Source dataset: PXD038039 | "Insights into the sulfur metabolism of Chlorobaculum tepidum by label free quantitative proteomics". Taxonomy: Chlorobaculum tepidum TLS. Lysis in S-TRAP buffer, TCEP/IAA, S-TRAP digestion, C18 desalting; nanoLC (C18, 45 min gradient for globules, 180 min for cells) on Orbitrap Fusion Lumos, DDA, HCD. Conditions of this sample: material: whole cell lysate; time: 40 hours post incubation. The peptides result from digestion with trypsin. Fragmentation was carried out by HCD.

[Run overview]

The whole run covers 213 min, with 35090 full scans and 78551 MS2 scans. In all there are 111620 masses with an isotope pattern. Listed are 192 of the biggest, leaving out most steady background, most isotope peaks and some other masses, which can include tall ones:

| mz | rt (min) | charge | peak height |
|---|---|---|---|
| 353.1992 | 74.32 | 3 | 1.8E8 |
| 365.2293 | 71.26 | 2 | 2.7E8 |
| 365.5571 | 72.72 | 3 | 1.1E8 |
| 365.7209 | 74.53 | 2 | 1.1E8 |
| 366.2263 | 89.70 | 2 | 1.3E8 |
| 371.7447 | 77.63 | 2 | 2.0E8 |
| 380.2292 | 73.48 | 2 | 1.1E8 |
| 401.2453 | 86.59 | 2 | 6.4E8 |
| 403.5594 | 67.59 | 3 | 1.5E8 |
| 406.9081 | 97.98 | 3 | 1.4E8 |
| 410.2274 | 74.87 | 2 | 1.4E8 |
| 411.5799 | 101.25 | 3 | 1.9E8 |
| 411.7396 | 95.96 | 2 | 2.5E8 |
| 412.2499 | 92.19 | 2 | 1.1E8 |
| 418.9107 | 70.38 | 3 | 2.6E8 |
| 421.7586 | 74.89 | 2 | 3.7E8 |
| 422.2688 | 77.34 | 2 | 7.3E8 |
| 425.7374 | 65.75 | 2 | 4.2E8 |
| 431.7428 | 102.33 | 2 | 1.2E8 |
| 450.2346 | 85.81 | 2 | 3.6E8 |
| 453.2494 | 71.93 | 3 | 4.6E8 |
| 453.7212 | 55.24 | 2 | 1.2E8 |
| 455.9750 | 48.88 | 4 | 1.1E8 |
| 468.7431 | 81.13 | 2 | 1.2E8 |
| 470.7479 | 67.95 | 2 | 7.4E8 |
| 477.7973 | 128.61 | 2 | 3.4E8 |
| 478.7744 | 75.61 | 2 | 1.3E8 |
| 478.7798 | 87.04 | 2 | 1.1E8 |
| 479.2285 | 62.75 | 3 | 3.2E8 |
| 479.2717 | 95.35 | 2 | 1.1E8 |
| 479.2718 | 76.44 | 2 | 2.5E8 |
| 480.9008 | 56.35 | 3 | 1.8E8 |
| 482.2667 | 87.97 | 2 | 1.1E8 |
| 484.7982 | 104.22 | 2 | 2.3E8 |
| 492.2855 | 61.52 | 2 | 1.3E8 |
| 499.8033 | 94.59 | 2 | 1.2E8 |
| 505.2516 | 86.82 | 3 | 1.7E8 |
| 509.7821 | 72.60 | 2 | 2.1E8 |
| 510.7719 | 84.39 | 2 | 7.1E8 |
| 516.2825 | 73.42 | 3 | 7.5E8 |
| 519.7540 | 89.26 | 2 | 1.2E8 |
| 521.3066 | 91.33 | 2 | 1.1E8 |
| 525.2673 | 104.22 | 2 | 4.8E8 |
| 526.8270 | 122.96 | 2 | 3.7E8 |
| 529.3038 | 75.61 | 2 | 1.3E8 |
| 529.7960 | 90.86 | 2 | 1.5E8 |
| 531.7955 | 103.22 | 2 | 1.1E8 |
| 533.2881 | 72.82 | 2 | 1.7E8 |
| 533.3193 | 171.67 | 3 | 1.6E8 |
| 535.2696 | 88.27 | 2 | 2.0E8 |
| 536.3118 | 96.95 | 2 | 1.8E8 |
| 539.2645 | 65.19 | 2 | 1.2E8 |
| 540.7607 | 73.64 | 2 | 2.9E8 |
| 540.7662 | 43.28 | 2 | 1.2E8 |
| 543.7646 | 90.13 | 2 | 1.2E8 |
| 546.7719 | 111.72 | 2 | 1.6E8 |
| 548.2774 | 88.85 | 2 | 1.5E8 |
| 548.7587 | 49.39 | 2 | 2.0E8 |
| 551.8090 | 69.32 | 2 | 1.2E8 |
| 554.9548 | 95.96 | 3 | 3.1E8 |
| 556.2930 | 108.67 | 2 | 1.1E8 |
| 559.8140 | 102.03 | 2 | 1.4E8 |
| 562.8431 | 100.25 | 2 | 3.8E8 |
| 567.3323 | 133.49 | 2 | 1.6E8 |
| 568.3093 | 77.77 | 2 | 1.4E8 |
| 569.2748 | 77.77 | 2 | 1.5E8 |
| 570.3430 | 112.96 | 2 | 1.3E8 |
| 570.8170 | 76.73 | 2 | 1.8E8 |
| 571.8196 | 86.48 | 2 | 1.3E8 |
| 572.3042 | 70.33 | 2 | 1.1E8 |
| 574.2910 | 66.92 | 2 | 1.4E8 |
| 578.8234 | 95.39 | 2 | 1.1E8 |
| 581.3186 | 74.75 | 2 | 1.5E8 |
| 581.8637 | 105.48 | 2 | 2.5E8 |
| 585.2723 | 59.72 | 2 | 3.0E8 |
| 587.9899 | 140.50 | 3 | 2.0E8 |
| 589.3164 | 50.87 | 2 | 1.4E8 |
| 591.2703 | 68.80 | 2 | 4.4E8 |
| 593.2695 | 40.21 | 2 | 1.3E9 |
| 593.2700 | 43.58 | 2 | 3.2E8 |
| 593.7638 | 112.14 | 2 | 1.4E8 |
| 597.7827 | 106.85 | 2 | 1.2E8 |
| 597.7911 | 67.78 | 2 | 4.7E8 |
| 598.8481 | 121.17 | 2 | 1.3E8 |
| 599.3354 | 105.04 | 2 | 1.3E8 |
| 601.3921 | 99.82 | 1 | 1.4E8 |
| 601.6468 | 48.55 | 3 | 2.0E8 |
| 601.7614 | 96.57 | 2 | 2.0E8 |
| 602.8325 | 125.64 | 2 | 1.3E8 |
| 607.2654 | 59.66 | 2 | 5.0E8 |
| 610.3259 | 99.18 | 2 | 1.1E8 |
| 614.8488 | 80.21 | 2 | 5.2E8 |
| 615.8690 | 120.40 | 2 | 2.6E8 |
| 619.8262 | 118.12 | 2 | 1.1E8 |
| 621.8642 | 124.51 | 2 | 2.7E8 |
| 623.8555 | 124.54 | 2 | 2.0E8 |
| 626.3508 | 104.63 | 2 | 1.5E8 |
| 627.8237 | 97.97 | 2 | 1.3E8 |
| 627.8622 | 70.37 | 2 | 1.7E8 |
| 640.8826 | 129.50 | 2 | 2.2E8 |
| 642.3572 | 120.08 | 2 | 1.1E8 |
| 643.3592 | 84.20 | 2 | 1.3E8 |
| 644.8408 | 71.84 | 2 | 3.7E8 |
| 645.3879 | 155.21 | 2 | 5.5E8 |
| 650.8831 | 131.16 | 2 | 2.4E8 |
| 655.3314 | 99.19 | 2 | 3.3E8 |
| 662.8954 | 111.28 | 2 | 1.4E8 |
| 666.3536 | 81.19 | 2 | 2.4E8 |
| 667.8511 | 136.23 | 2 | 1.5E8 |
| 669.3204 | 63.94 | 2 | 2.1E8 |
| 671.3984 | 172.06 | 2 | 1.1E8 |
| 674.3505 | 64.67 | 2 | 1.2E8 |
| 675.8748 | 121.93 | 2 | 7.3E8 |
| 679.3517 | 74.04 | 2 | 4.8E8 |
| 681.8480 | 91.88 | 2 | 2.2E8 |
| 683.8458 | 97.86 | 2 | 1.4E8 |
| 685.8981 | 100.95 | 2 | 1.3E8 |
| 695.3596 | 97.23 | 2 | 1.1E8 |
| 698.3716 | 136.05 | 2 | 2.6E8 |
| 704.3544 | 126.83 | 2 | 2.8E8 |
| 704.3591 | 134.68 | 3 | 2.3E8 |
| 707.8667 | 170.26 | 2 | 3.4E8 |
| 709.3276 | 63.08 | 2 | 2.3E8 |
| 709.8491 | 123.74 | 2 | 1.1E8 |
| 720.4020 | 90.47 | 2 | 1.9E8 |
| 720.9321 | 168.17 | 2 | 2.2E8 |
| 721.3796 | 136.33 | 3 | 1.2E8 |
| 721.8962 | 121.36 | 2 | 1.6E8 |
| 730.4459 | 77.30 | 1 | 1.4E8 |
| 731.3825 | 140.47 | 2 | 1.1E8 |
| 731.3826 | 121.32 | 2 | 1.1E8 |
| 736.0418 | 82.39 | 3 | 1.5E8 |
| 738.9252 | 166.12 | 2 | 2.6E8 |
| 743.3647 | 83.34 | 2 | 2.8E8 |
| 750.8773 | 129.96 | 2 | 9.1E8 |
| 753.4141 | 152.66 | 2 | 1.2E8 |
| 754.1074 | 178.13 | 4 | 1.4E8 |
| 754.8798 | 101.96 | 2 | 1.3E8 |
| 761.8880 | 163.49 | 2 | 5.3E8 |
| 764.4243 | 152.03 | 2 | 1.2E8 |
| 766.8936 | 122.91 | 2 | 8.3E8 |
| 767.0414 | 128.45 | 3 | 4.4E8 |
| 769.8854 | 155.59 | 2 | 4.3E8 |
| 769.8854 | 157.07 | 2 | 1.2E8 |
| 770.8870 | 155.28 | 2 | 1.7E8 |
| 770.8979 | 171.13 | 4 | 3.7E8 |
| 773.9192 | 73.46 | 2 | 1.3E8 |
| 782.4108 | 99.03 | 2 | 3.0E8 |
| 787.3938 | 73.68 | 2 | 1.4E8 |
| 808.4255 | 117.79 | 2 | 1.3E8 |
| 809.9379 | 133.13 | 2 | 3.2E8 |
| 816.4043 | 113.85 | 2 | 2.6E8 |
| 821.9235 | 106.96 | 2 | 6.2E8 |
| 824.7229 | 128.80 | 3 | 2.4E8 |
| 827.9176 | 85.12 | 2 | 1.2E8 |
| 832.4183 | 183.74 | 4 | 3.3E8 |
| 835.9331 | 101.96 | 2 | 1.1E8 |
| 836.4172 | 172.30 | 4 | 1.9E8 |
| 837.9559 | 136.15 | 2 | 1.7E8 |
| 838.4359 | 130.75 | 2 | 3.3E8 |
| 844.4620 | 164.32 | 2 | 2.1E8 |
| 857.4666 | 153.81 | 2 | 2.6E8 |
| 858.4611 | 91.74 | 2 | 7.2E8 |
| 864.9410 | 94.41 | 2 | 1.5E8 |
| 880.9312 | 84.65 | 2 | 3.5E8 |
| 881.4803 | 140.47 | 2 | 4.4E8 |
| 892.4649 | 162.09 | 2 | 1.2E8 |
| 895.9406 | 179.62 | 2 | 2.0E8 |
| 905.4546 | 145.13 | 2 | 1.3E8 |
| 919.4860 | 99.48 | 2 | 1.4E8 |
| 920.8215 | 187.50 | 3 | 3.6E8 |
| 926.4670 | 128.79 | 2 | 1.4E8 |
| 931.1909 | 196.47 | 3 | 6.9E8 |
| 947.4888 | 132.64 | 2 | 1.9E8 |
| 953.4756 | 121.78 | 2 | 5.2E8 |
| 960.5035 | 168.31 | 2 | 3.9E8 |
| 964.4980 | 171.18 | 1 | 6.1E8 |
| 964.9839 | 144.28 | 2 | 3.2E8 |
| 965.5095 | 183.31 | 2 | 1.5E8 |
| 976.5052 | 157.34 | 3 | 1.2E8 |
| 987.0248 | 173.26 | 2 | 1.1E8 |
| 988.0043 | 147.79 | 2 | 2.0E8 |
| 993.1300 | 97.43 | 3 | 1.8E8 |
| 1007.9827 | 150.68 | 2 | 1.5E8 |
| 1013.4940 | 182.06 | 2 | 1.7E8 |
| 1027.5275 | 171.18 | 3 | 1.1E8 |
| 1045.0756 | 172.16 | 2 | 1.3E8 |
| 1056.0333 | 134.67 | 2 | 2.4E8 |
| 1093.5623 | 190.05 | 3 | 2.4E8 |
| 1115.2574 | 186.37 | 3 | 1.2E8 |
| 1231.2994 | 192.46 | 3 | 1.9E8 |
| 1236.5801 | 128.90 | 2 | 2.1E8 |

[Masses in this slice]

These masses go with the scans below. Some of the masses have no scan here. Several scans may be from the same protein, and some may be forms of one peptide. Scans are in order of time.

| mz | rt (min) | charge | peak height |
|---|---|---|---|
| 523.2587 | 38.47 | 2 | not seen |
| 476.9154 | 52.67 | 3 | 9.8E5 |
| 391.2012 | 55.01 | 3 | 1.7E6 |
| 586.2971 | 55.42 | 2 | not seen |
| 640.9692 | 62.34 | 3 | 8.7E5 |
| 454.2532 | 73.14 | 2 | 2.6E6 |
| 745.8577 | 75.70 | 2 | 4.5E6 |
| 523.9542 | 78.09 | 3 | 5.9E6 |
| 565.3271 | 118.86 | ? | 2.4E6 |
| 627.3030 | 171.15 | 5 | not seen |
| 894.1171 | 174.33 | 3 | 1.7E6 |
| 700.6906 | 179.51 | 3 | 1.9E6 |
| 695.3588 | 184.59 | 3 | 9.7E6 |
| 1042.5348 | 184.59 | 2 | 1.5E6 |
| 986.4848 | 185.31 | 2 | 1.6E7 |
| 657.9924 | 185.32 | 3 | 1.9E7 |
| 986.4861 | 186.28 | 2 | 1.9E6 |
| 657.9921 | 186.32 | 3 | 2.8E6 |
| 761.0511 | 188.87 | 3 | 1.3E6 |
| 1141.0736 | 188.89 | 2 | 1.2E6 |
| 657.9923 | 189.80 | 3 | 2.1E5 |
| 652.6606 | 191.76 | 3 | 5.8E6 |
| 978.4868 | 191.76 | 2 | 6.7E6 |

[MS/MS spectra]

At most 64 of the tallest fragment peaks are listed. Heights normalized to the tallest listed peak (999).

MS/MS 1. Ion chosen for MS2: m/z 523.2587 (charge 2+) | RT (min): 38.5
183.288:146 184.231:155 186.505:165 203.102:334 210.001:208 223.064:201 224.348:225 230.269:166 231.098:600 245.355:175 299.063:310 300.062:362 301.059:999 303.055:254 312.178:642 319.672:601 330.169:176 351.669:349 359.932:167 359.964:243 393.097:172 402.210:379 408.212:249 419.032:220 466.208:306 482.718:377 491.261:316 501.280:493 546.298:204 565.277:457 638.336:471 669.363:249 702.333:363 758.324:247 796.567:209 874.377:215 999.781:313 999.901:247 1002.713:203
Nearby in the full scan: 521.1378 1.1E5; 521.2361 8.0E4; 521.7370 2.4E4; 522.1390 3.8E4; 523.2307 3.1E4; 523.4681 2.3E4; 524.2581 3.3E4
Peak labels: 466.208: y4; 565.277: y5; 702.333: y6; 351.669: y6^2; 408.212: y7^2; 231.098: b2; 402.210: y4-CH4SO; 501.280: y5-CH4SO; 638.336: y6-CH4SO; 319.672: y6-CH4SO^2; 203.102: a2; 491.261: p-CH4SO^2
Interpretation: TEIHVSGM[Oxidation]R [0.99]

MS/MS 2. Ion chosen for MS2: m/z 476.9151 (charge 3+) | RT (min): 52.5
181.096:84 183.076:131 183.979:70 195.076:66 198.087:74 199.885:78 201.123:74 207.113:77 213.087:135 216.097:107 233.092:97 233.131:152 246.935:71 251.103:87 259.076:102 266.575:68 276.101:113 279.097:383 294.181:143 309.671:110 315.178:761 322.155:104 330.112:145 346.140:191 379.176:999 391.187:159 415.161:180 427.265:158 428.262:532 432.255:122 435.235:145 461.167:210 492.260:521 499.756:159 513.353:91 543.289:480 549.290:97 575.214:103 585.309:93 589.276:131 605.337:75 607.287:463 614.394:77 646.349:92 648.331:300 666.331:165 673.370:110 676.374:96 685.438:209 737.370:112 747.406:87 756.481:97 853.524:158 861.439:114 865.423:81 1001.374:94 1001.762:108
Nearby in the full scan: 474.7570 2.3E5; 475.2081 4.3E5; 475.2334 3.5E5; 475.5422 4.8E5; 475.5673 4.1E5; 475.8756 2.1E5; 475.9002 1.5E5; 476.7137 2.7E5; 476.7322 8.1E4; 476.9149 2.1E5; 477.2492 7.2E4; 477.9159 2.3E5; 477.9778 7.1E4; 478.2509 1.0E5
Peak labels: 432.255: y3; 648.331: y5; 747.406: y6; 861.439: y7; 499.756: y8^2; 549.290: y9^2; 865.423: b8-NH3; 233.131: a2
Interpretation: M[Oxidation]LAVHNVTDREK [0.90]

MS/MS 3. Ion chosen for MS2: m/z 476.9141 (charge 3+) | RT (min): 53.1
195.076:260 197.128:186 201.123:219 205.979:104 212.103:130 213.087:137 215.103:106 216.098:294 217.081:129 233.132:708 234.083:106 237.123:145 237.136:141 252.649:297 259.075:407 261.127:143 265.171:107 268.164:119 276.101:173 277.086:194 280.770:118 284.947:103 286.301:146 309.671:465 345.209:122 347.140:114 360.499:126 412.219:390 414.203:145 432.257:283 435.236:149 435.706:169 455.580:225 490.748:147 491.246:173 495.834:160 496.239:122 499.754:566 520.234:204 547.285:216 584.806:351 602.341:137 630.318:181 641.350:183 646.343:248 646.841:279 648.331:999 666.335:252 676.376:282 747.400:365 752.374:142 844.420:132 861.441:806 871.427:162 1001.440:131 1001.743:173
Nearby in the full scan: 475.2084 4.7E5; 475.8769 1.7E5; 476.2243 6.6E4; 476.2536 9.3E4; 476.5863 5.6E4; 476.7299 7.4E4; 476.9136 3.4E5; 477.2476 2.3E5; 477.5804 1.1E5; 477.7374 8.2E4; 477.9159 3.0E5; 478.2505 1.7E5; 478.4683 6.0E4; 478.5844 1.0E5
Same precursor as scan 2. Shared peaks include that scan's y3, y5, y6, y7 and y8^2.
Peak labels: 432.257: y3; 547.285: y4; 648.331: y5; 747.400: y6; 861.441: y7; 499.754: y8^2; 584.806: y10^2; 641.350: y11^2; 261.127: b2; 630.318: y5-H2O; 844.420: y7-NH3; 490.748: y8-H2O^2; 491.246: y8-NH3^2; 197.128: b2-CH4SO; 268.164: b3-CH4SO; 233.132: a2; 455.580: p-CH4SO^3; 201.123: internal VT; 217.081: internal TD; 237.136: internal VH
Interpretation: M[Oxidation]LAVHNVTDREK [0.99]

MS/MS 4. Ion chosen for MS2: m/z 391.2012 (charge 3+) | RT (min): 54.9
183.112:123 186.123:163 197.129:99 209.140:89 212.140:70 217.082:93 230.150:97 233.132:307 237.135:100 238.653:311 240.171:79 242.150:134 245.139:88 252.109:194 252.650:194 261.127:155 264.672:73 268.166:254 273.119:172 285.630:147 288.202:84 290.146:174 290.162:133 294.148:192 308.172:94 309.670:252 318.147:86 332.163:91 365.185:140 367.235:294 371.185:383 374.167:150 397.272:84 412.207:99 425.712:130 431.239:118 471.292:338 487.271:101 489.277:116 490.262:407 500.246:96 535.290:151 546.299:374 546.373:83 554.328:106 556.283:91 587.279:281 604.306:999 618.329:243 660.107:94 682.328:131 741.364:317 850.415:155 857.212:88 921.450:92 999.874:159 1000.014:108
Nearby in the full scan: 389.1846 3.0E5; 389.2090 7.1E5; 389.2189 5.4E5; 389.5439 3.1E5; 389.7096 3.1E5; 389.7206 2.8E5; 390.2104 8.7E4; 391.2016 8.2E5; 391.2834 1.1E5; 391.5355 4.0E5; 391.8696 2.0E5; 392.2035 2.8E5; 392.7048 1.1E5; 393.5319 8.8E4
Against scan 3, the neutral mass is about 257.14 Da lighter. Shared peaks include that scan's b2. Moved by the same mass, divided by the ion's charge: scan 3's y4 to 290.146 (y2 here), y6 to 490.262 (y4 here), y7 to 604.306 (y5 here), y8^2 to 371.185 (y6^2 here).
Peak labels: 290.146: y2; 490.262: y4; 604.306: y5; 741.364: y6; 371.185: y6^2; 261.127: b2; 332.163: b3; 682.328: b6; 273.119: y2-NH3; 374.167: y3-NH3; 587.279: y5-NH3; 412.207: y7-NH3^2; 197.129: b2-CH4SO; 268.166: b3-CH4SO; 367.235: b4-CH4SO; 233.132: a2; 308.172: internal AVH
Interpretation: M[Oxidation]LAVHNVTDR [0.99]

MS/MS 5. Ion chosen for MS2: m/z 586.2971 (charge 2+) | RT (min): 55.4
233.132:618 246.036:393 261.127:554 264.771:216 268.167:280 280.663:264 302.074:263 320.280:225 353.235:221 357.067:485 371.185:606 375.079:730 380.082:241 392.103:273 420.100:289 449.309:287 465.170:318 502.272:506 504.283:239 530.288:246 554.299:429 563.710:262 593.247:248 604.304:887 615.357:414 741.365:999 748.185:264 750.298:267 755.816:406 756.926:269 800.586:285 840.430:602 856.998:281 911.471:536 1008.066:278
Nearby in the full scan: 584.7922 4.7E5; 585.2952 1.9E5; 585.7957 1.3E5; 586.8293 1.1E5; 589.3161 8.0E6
The same neutral mass as scan 4, at another charge. Shared peaks include scan 4's b2, y5, y6 and y6^2.
Peak labels: 604.304: y5; 741.365: y6; 371.185: y6^2; 840.430: y7; 911.471: y8; 261.127: b2; 268.167: b3-CH4SO; 233.132: a2; 554.299: p-CH4SO^2
Interpretation: M[Oxidation]LAVHNVTDR [0.90]

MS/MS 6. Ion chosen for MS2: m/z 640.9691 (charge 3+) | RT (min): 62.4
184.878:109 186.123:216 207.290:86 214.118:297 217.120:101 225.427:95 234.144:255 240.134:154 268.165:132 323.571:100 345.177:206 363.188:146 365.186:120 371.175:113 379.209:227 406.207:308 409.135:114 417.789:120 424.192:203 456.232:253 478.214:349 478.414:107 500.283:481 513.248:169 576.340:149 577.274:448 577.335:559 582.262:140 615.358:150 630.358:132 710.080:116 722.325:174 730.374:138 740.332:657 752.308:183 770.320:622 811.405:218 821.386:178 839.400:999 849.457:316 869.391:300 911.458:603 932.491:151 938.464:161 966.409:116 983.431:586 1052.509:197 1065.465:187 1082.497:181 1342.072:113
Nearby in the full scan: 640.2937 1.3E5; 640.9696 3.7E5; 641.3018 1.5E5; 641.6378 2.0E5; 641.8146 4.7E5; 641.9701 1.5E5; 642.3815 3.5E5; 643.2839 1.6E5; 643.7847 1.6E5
Peak labels: 234.144: y2; 363.188: y3; 478.214: y4; 770.320: y6; 869.391: y7; 983.431: y8; 1082.497: y9; 582.262: b6; 740.332: b8; 839.400: b9; 938.464: b10; 1052.509: b11; 217.120: y2-NH3; 345.177: y3-H2O; 752.308: y6-H2O; 966.409: y8-NH3; 1065.465: y9-NH3; 722.325: b8-H2O; 821.386: b9-H2O; 811.405: a9; 186.123: internal VN-CO; 214.118: internal VN; 424.192: internal ASHQ
Interpretation: ASASHQTGVVNVEYDESK [0.99]

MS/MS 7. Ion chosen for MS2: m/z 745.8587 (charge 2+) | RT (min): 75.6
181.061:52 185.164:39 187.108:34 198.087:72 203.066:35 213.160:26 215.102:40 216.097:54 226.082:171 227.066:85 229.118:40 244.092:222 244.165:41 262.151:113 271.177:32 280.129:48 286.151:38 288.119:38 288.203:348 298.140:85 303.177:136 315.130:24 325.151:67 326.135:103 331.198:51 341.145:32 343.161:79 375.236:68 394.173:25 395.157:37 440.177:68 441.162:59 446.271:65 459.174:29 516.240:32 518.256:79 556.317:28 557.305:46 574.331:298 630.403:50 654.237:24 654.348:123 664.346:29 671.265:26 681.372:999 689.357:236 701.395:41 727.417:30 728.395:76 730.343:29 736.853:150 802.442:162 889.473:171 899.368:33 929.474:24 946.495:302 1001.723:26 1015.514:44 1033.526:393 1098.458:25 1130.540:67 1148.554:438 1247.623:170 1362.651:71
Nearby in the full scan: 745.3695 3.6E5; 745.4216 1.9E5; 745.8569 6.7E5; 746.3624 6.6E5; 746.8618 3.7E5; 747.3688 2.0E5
Peak labels: 262.151: y2; 375.236: y3; 446.271: y4; 574.331: y5; 689.357: y6; 802.442: y7; 889.473: y8; 946.495: y9; 1033.526: y10; 1148.554: y11; 1247.623: y12; 1362.651: y13; 244.092: b2; 343.161: b3; 556.317: y5-H2O; 557.305: y5-NH3; 929.474: y9-NH3; 1015.514: y10-H2O; 1130.540: y11-H2O; 226.082: b2-H2O; 227.066: b2-NH3; 325.151: b3-H2O; 326.135: b3-NH3; 440.177: b4-H2O; 441.162: b4-NH3; 671.265: b7-H2O; 899.368: b9-H2O; 216.097: a2; 736.853: p-H2O^2; 187.108: internal DV-CO; 203.066: internal DS; 215.102: internal DV; 229.118: internal ID; 315.130: internal DQA
Interpretation: QDVDSGSIDQAISR [0.99]

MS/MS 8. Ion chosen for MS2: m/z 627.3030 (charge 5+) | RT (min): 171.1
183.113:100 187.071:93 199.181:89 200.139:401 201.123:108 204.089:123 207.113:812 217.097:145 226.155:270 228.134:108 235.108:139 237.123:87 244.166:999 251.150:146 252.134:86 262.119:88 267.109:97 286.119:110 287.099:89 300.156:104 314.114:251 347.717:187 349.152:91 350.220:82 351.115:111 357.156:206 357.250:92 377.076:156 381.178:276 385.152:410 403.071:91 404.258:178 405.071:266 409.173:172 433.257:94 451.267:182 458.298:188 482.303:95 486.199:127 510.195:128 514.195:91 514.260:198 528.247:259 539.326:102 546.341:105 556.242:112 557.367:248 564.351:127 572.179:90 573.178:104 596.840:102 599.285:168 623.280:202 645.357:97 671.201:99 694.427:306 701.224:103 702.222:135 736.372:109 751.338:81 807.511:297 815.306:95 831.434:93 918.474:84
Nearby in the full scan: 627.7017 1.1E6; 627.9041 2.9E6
Peak labels: no ion series assigned
Interpretation: not identified

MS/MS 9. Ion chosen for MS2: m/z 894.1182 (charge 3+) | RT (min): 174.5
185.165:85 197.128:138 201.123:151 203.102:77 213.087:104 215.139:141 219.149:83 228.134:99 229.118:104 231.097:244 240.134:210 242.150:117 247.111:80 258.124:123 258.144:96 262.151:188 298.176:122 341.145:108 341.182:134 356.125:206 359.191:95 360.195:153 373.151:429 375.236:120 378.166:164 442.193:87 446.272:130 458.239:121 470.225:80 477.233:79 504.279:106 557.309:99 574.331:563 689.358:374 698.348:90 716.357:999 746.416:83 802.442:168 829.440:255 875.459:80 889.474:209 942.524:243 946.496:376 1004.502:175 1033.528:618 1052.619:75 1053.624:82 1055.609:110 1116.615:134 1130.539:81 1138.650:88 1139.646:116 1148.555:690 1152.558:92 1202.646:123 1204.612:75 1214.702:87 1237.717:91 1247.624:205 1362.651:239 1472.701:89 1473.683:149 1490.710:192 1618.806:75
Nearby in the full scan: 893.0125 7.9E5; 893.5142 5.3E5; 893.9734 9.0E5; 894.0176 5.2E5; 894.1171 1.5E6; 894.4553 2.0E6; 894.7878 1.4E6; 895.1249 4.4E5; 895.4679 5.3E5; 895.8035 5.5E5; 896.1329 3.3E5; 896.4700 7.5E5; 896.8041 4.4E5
Compared with scan 7, the neutral mass is about 1189.63 Da heavier. Recurring here: that scan's y6, y7, y8, y9, y10, y11, y12 and y13.
Peak labels: 262.151: y2; 375.236: y3; 446.272: y4; 574.331: y5; 689.358: y6; 802.442: y7; 889.474: y8; 946.496: y9; 1033.528: y10; 1148.555: y11; 1247.624: y12; 1362.651: y13; 1490.710: y14; 1618.806: y15; 258.144: b3; 359.191: b4; 557.309: y5-NH3; 1130.539: y11-H2O; 1472.701: y14-H2O; 1473.683: y14-NH3; 240.134: b3-H2O; 341.182: b4-H2O; 470.225: b5-H2O; 716.357: b7-H2O; 197.128: internal IT-H2O; 201.123: internal SI; 203.102: internal TE-CO; 213.087: internal TE-H2O; 215.139: internal IT; 228.134: internal VQ; 229.118: internal ID; 231.097: internal TE; 378.166: internal TEF; 477.233: internal TEFV
Interpretation: GSITEFVQSLKQDVDSGSIDQAISR [0.99]
Likely co-fragmented peptide: WADIVM[Oxidation]ILLPDQTQK, 2+, precursor 893.97. Ions: 258.124: b2; 373.151: b3; 504.279: y4; 829.440: y7; 942.524: y8; 1055.609: y9; 1202.646: y10

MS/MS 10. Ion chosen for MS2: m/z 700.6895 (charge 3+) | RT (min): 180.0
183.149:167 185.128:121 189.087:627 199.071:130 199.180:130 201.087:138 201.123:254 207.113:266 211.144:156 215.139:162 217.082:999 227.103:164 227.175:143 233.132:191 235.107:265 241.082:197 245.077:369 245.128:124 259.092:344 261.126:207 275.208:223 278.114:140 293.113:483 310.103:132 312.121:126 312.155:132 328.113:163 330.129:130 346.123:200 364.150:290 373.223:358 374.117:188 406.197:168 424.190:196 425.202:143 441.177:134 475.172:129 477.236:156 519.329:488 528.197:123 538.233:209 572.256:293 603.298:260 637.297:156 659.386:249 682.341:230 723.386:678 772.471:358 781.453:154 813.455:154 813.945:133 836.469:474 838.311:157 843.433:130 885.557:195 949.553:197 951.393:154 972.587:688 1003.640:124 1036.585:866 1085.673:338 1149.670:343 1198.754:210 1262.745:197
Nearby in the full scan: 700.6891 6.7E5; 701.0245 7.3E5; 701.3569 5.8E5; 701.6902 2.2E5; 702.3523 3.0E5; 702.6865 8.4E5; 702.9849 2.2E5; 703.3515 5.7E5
Peak labels: 275.208: y2; 519.329: y4; 723.386: y6; 836.469: y7; 949.553: y8; 1036.585: y9; 1149.670: y10; 1262.745: y11; 813.455: y14^2; 217.082: b2; 346.123: b3; 475.172: b4; 838.311: b7; 951.393: b8; 659.386: y6-CH4SO; 772.471: y7-CH4SO; 885.557: y8-CH4SO; 972.587: y9-CH4SO; 1085.673: y10-CH4SO; 1198.754: y11-CH4SO; 781.453: y14-CH4SO^2; 199.071: b2-H2O; 328.113: b3-H2O; 528.197: b5-H2O; 189.087: a2; 312.121: internal EEA-H2O; 330.129: internal EEA; 364.150: internal EAY; 373.223: internal PFK; 374.117: internal DEE; 406.197: internal YEL; 477.236: internal AYEL
Interpretation: TDEEAYELLSLLGM[Oxidation]PFKK [0.99]

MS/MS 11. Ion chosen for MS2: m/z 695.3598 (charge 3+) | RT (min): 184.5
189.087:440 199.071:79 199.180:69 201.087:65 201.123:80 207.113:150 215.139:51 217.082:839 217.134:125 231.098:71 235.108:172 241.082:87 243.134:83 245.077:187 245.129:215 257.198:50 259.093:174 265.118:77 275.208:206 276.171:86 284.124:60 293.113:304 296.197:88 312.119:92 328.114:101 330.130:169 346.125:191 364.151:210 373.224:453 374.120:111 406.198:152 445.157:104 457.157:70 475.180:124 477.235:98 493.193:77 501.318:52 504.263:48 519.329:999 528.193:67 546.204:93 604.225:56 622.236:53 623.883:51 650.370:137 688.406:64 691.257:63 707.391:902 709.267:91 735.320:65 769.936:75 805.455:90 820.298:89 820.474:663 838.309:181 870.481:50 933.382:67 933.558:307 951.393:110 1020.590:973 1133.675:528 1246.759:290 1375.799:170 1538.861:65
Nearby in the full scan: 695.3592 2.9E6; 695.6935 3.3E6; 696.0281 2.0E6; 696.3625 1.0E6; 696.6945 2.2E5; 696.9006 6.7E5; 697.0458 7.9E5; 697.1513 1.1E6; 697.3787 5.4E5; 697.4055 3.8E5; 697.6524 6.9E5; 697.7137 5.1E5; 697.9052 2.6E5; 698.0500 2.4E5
Against scan 10, this peptide measures about 15.99 Da lighter. Shared peaks include that scan's b2, b3, b7, b8, y2 and y4. Moved by the same mass: that scan's y6 to 707.391, y7 to 820.474, y8 to 933.558, y9 to 1020.590, y10 to 1133.675.
Peak labels: 275.208: y2; 519.329: y4; 650.370: y5; 707.391: y6; 820.474: y7; 933.558: y8; 1020.590: y9; 1133.675: y10; 1246.759: y11; 623.883: y11^2; 1375.799: y12; 688.406: y12^2; 1538.861: y13; 769.936: y13^2; 805.455: y14^2; 217.082: b2; 346.125: b3; 546.204: b5; 709.267: b6; 838.309: b7; 951.393: b8; 257.198: y2-H2O; 501.318: y4-H2O; 199.071: b2-H2O; 328.114: b3-H2O; 457.157: b4-H2O; 528.193: b5-H2O; 691.257: b6-H2O; 820.298: b7-H2O; 933.382: b8-H2O; 189.087: a2; 201.087: internal EA; 201.123: internal LS; 207.113: internal AY-CO; 215.139: internal EL-CO; 217.134: internal PF-CO; 231.098: internal EE-CO; 235.108: internal AY; 241.082: internal EE-H2O; 243.134: internal EL; 245.077: internal DE; 245.129: internal PF; 259.093: internal EE; 265.118: internal YE-CO; 276.171: internal FK; 293.113: internal YE; 312.119: internal EEA-H2O; 330.130: internal EEA; 364.151: internal EAY; 373.224: internal PFK; 374.120: internal DEE; 406.198: internal YEL; 445.157: internal DEEA; 477.235: internal AYEL; 493.193: internal EEAY; 504.263: internal MPFK
Interpretation: TDEEAYELLSLLGMPFKK [0.99]

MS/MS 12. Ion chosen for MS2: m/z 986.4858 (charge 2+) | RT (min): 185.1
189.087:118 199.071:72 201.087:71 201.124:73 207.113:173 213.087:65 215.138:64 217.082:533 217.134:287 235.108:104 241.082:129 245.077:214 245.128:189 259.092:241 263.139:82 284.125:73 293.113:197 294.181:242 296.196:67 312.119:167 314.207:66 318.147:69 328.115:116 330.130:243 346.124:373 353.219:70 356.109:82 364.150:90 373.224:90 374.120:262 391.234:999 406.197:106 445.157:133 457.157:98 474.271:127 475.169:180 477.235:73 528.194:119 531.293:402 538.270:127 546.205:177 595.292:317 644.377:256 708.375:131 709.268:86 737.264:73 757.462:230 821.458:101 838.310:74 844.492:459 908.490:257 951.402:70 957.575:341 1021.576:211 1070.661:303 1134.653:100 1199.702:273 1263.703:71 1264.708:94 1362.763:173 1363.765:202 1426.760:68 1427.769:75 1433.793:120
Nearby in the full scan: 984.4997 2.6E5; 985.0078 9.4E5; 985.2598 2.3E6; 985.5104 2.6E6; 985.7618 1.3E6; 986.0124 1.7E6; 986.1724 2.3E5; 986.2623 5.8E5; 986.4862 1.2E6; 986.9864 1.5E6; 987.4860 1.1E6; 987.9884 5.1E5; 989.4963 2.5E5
Against scan 10, this peptide measures about 128.09 Da lighter. Recurring here: scan 10's b2, b3, b4, b7 and b8. Moved by the same mass: scan 10's y4 to 391.234 (y3 here), y6 to 595.292 (y5 here), y7 to 708.375 (y6 here), y8 to 821.458 (y7 here), y9 to 908.490 (y8 here).
Peak labels: 294.181: y2; 391.234: y3; 538.270: y4; 595.292: y5; 708.375: y6; 821.458: y7; 908.490: y8; 1021.576: y9; 1134.653: y10; 1263.703: y11; 1426.760: y12; 217.082: b2; 346.124: b3; 475.169: b4; 546.205: b5; 709.268: b6; 838.310: b7; 951.402: b8; 373.224: y3-H2O; 474.271: y4-CH4SO; 531.293: y5-CH4SO; 644.377: y6-CH4SO; 757.462: y7-CH4SO; 844.492: y8-CH4SO; 957.575: y9-CH4SO; 1070.661: y10-CH4SO; 1199.702: y11-CH4SO; 1362.763: y12-CH4SO; 199.071: b2-H2O; 328.115: b3-H2O; 457.157: b4-H2O; 528.194: b5-H2O; 189.087: a2; 201.087: internal EA; 201.124: internal LS; 207.113: internal AY-CO; 217.134: internal PF-CO; 235.108: internal AY; 241.082: internal EE-H2O; 245.077: internal DE; 245.128: internal PF; 259.092: internal EE; 293.113: internal YE; 296.196: internal LLS-H2O; 312.119: internal EEA-H2O; 314.207: internal LLS; 318.147: internal LGM[Oxidation]; 330.130: internal EEA; 356.109: internal DEE-H2O; 364.150: internal EAY; 374.120: internal DEE; 406.197: internal YEL; 445.157: internal DEEA; 477.235: internal AYEL; 1264.708: y11+i; 1363.765: y12-CH4SO+i; 1427.769: y12+i
Interpretation: TDEEAYELLSLLGM[Oxidation]PFK [0.99]

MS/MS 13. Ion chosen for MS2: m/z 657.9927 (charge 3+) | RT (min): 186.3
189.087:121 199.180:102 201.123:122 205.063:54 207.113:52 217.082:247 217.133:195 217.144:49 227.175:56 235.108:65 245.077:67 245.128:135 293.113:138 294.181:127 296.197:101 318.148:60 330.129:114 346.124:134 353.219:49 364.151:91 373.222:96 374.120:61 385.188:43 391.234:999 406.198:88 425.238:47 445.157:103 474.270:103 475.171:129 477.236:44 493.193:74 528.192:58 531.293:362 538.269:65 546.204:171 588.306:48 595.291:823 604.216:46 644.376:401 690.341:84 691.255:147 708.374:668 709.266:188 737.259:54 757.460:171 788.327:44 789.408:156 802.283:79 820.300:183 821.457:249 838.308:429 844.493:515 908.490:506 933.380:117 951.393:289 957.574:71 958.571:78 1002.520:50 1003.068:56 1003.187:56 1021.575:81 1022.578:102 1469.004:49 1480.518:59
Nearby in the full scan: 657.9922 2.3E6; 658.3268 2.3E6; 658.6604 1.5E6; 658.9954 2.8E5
Same neutral mass as scan 12, in a different charge state. Recurring here: that scan's y2, y3, y4, y5, y6, y7, y8 and y9.
Peak labels: 294.181: y2; 391.234: y3; 538.269: y4; 595.291: y5; 708.374: y6; 821.457: y7; 908.490: y8; 1021.575: y9; 217.082: b2; 346.124: b3; 475.171: b4; 546.204: b5; 709.266: b6; 838.308: b7; 951.393: b8; 373.222: y3-H2O; 474.270: y4-CH4SO; 531.293: y5-CH4SO; 644.376: y6-CH4SO; 757.460: y7-CH4SO; 844.493: y8-CH4SO; 957.574: y9-CH4SO; 528.192: b5-H2O; 691.255: b6-H2O; 820.300: b7-H2O; 933.380: b8-H2O; 189.087: a2; 199.180: internal LL-CO; 201.123: internal LS; 205.063: internal GM[Oxidation]; 207.113: internal AY-CO; 217.133: internal PF-CO; 227.175: internal LL; 235.108: internal AY; 245.077: internal DE; 245.128: internal PF; 293.113: internal YE; 318.148: internal LGM[Oxidation]; 330.129: internal EEA; 364.151: internal EAY; 374.120: internal DEE; 406.198: internal YEL; 445.157: internal DEEA; 477.236: internal AYEL; 493.193: internal EEAY; 958.571: y9-CH4SO+i; 1022.578: y9+i
Interpretation: TDEEAYELLSLLGM[Oxidation]PFK [0.99]

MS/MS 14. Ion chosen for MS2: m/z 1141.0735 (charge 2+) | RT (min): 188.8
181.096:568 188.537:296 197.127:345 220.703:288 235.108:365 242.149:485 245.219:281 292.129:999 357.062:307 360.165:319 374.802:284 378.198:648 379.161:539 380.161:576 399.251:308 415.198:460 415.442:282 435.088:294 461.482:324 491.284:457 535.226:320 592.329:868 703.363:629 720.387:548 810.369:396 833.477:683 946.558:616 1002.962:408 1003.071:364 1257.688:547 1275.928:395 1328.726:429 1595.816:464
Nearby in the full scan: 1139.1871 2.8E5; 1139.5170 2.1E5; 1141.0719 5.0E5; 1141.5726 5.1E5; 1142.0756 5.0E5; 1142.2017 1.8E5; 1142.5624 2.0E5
Peak labels: 378.198: y4; 491.284: y5; 592.329: y6; 720.387: y7; 833.477: y8; 946.558: y9; 235.108: b2; 703.363: y7-NH3; 380.161: b3-H2O; 379.161: internal SYQ
Interpretation: FSYQIDEAAFYIIQTLGSSK [0.90]

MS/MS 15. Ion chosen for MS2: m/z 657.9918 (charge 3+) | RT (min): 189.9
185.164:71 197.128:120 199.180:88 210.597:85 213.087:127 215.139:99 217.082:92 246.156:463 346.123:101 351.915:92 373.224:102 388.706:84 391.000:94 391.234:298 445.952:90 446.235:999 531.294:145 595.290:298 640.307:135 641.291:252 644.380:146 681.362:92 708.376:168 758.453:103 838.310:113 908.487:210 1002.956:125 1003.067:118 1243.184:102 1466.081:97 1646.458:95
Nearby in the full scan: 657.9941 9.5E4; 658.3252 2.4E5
The same precursor as scan 13, but 4 min later. Shared peaks include that scan's b2, b3, b7, y3, y5, y6 and y8.
Peak labels: 391.234: y3; 595.290: y5; 708.376: y6; 908.487: y8; 217.082: b2; 346.123: b3; 838.310: b7; 373.224: y3-H2O; 531.294: y5-CH4SO; 644.380: y6-CH4SO; 446.235: y8-NH3^2
Interpretation: TDEEAYELLSLLGM[Oxidation]PFK [0.90]

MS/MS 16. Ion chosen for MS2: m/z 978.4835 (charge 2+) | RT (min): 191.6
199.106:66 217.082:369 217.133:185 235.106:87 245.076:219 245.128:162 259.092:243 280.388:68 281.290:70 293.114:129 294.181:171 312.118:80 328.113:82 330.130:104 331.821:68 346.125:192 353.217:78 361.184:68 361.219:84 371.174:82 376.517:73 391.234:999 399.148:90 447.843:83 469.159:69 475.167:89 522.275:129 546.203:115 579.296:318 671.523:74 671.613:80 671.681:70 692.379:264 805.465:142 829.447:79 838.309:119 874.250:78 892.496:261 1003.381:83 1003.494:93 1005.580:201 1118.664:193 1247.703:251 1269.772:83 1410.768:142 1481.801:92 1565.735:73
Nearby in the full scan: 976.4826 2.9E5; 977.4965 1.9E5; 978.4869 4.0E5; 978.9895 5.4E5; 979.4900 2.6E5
Compared with scan 15, the neutral mass is about 16.00 Da lighter. Shared peaks include scan 15's b2, b3, b7 and y3. Shifted by that mass: scan 15's y5 to 579.296, y6 to 692.379, y8 to 892.496.
Peak labels: 294.181: y2; 391.234: y3; 522.275: y4; 579.296: y5; 692.379: y6; 805.465: y7; 892.496: y8; 1005.580: y9; 1118.664: y10; 1247.703: y11; 1410.768: y12; 1481.801: y13; 217.082: b2; 346.125: b3; 475.167: b4; 546.203: b5; 838.309: b7; 1565.735: b14; 328.113: b3-H2O; 217.133: internal PF-CO; 235.106: internal AY; 245.076: internal DE; 245.128: internal PF; 259.092: internal EE; 293.114: internal YE; 312.118: internal EEA-H2O; 330.130: internal EEA
Interpretation: TDEEAYELLSLLGMPFK [0.99]

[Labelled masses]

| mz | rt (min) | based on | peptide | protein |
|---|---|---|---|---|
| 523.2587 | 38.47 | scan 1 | TEIHVSGM[Oxidation]R | Heavy-metal-associated domain family protein (Q8KBF2) |
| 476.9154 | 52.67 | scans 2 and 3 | M[Oxidation]LAVHNVTDREK | MotA/TolQ/ExbB proton channel family protein (Q8KC40) |
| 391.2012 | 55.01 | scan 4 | M[Oxidation]LAVHNVTDR | MotA/TolQ/ExbB proton channel family protein (Q8KC40) |
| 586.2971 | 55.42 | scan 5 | M[Oxidation]LAVHNVTDR | MotA/TolQ/ExbB proton channel family protein (Q8KC40) |
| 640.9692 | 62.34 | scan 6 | ASASHQTGVVNVEYDESK | Heavy-metal-associated domain family protein (Q8KBF2) |
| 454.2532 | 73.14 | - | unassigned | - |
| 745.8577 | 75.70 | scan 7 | QDVDSGSIDQAISR | MotA/TolQ/ExbB proton channel family protein (Q8KC40) |
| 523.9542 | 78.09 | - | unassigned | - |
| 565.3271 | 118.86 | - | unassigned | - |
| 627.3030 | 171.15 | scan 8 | unassigned | - |
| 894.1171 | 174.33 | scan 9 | GSITEFVQSLKQDVDSGSIDQAISR | MotA/TolQ/ExbB proton channel family protein (Q8KC40) |
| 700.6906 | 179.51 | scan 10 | TDEEAYELLSLLGM[Oxidation]PFKK | rplE |
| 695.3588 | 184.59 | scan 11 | TDEEAYELLSLLGMPFKK | rplE |
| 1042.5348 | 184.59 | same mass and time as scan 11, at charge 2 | TDEEAYELLSLLGMPFKK | rplE |
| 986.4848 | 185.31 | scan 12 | TDEEAYELLSLLGM[Oxidation]PFK | rplE |
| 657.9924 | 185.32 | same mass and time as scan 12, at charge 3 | TDEEAYELLSLLGM[Oxidation]PFK | rplE |
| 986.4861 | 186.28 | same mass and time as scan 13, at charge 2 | TDEEAYELLSLLGM[Oxidation]PFK | rplE |
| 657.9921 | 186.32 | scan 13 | TDEEAYELLSLLGM[Oxidation]PFK | rplE |
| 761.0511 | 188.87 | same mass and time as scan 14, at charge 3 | FSYQIDEAAFYIIQTLGSSK | MotA/TolQ/ExbB proton channel family protein (Q8KC40) |
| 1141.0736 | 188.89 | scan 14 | FSYQIDEAAFYIIQTLGSSK | MotA/TolQ/ExbB proton channel family protein (Q8KC40) |
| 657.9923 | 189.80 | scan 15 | TDEEAYELLSLLGM[Oxidation]PFK | rplE |
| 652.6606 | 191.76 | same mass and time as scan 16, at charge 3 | TDEEAYELLSLLGMPFK | rplE |
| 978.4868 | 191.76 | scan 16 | TDEEAYELLSLLGMPFK | rplE |

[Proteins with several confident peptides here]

- Scans 1 and 6: 2 peptides of Heavy-metal-associated domain family protein (CT1835, Q8KBF2). These scans cover residues 3-11 and 32-49 of its 68 residues.
- Scans 2, 3, 4, 5, 7, 9 and 14: 5 peptides of MotA/TolQ/ExbB proton channel family protein (CT1586, Q8KC40). These scans cover residues 72-96, 117-128 and 227-246 of its 247 residues.
- Scans 10, 11, 12, 13, 15 and 16: 2 peptides of Large ribosomal subunit protein uL5 (rplE, Q8KAI4). These scans cover residues 163-180 of its 183 residues.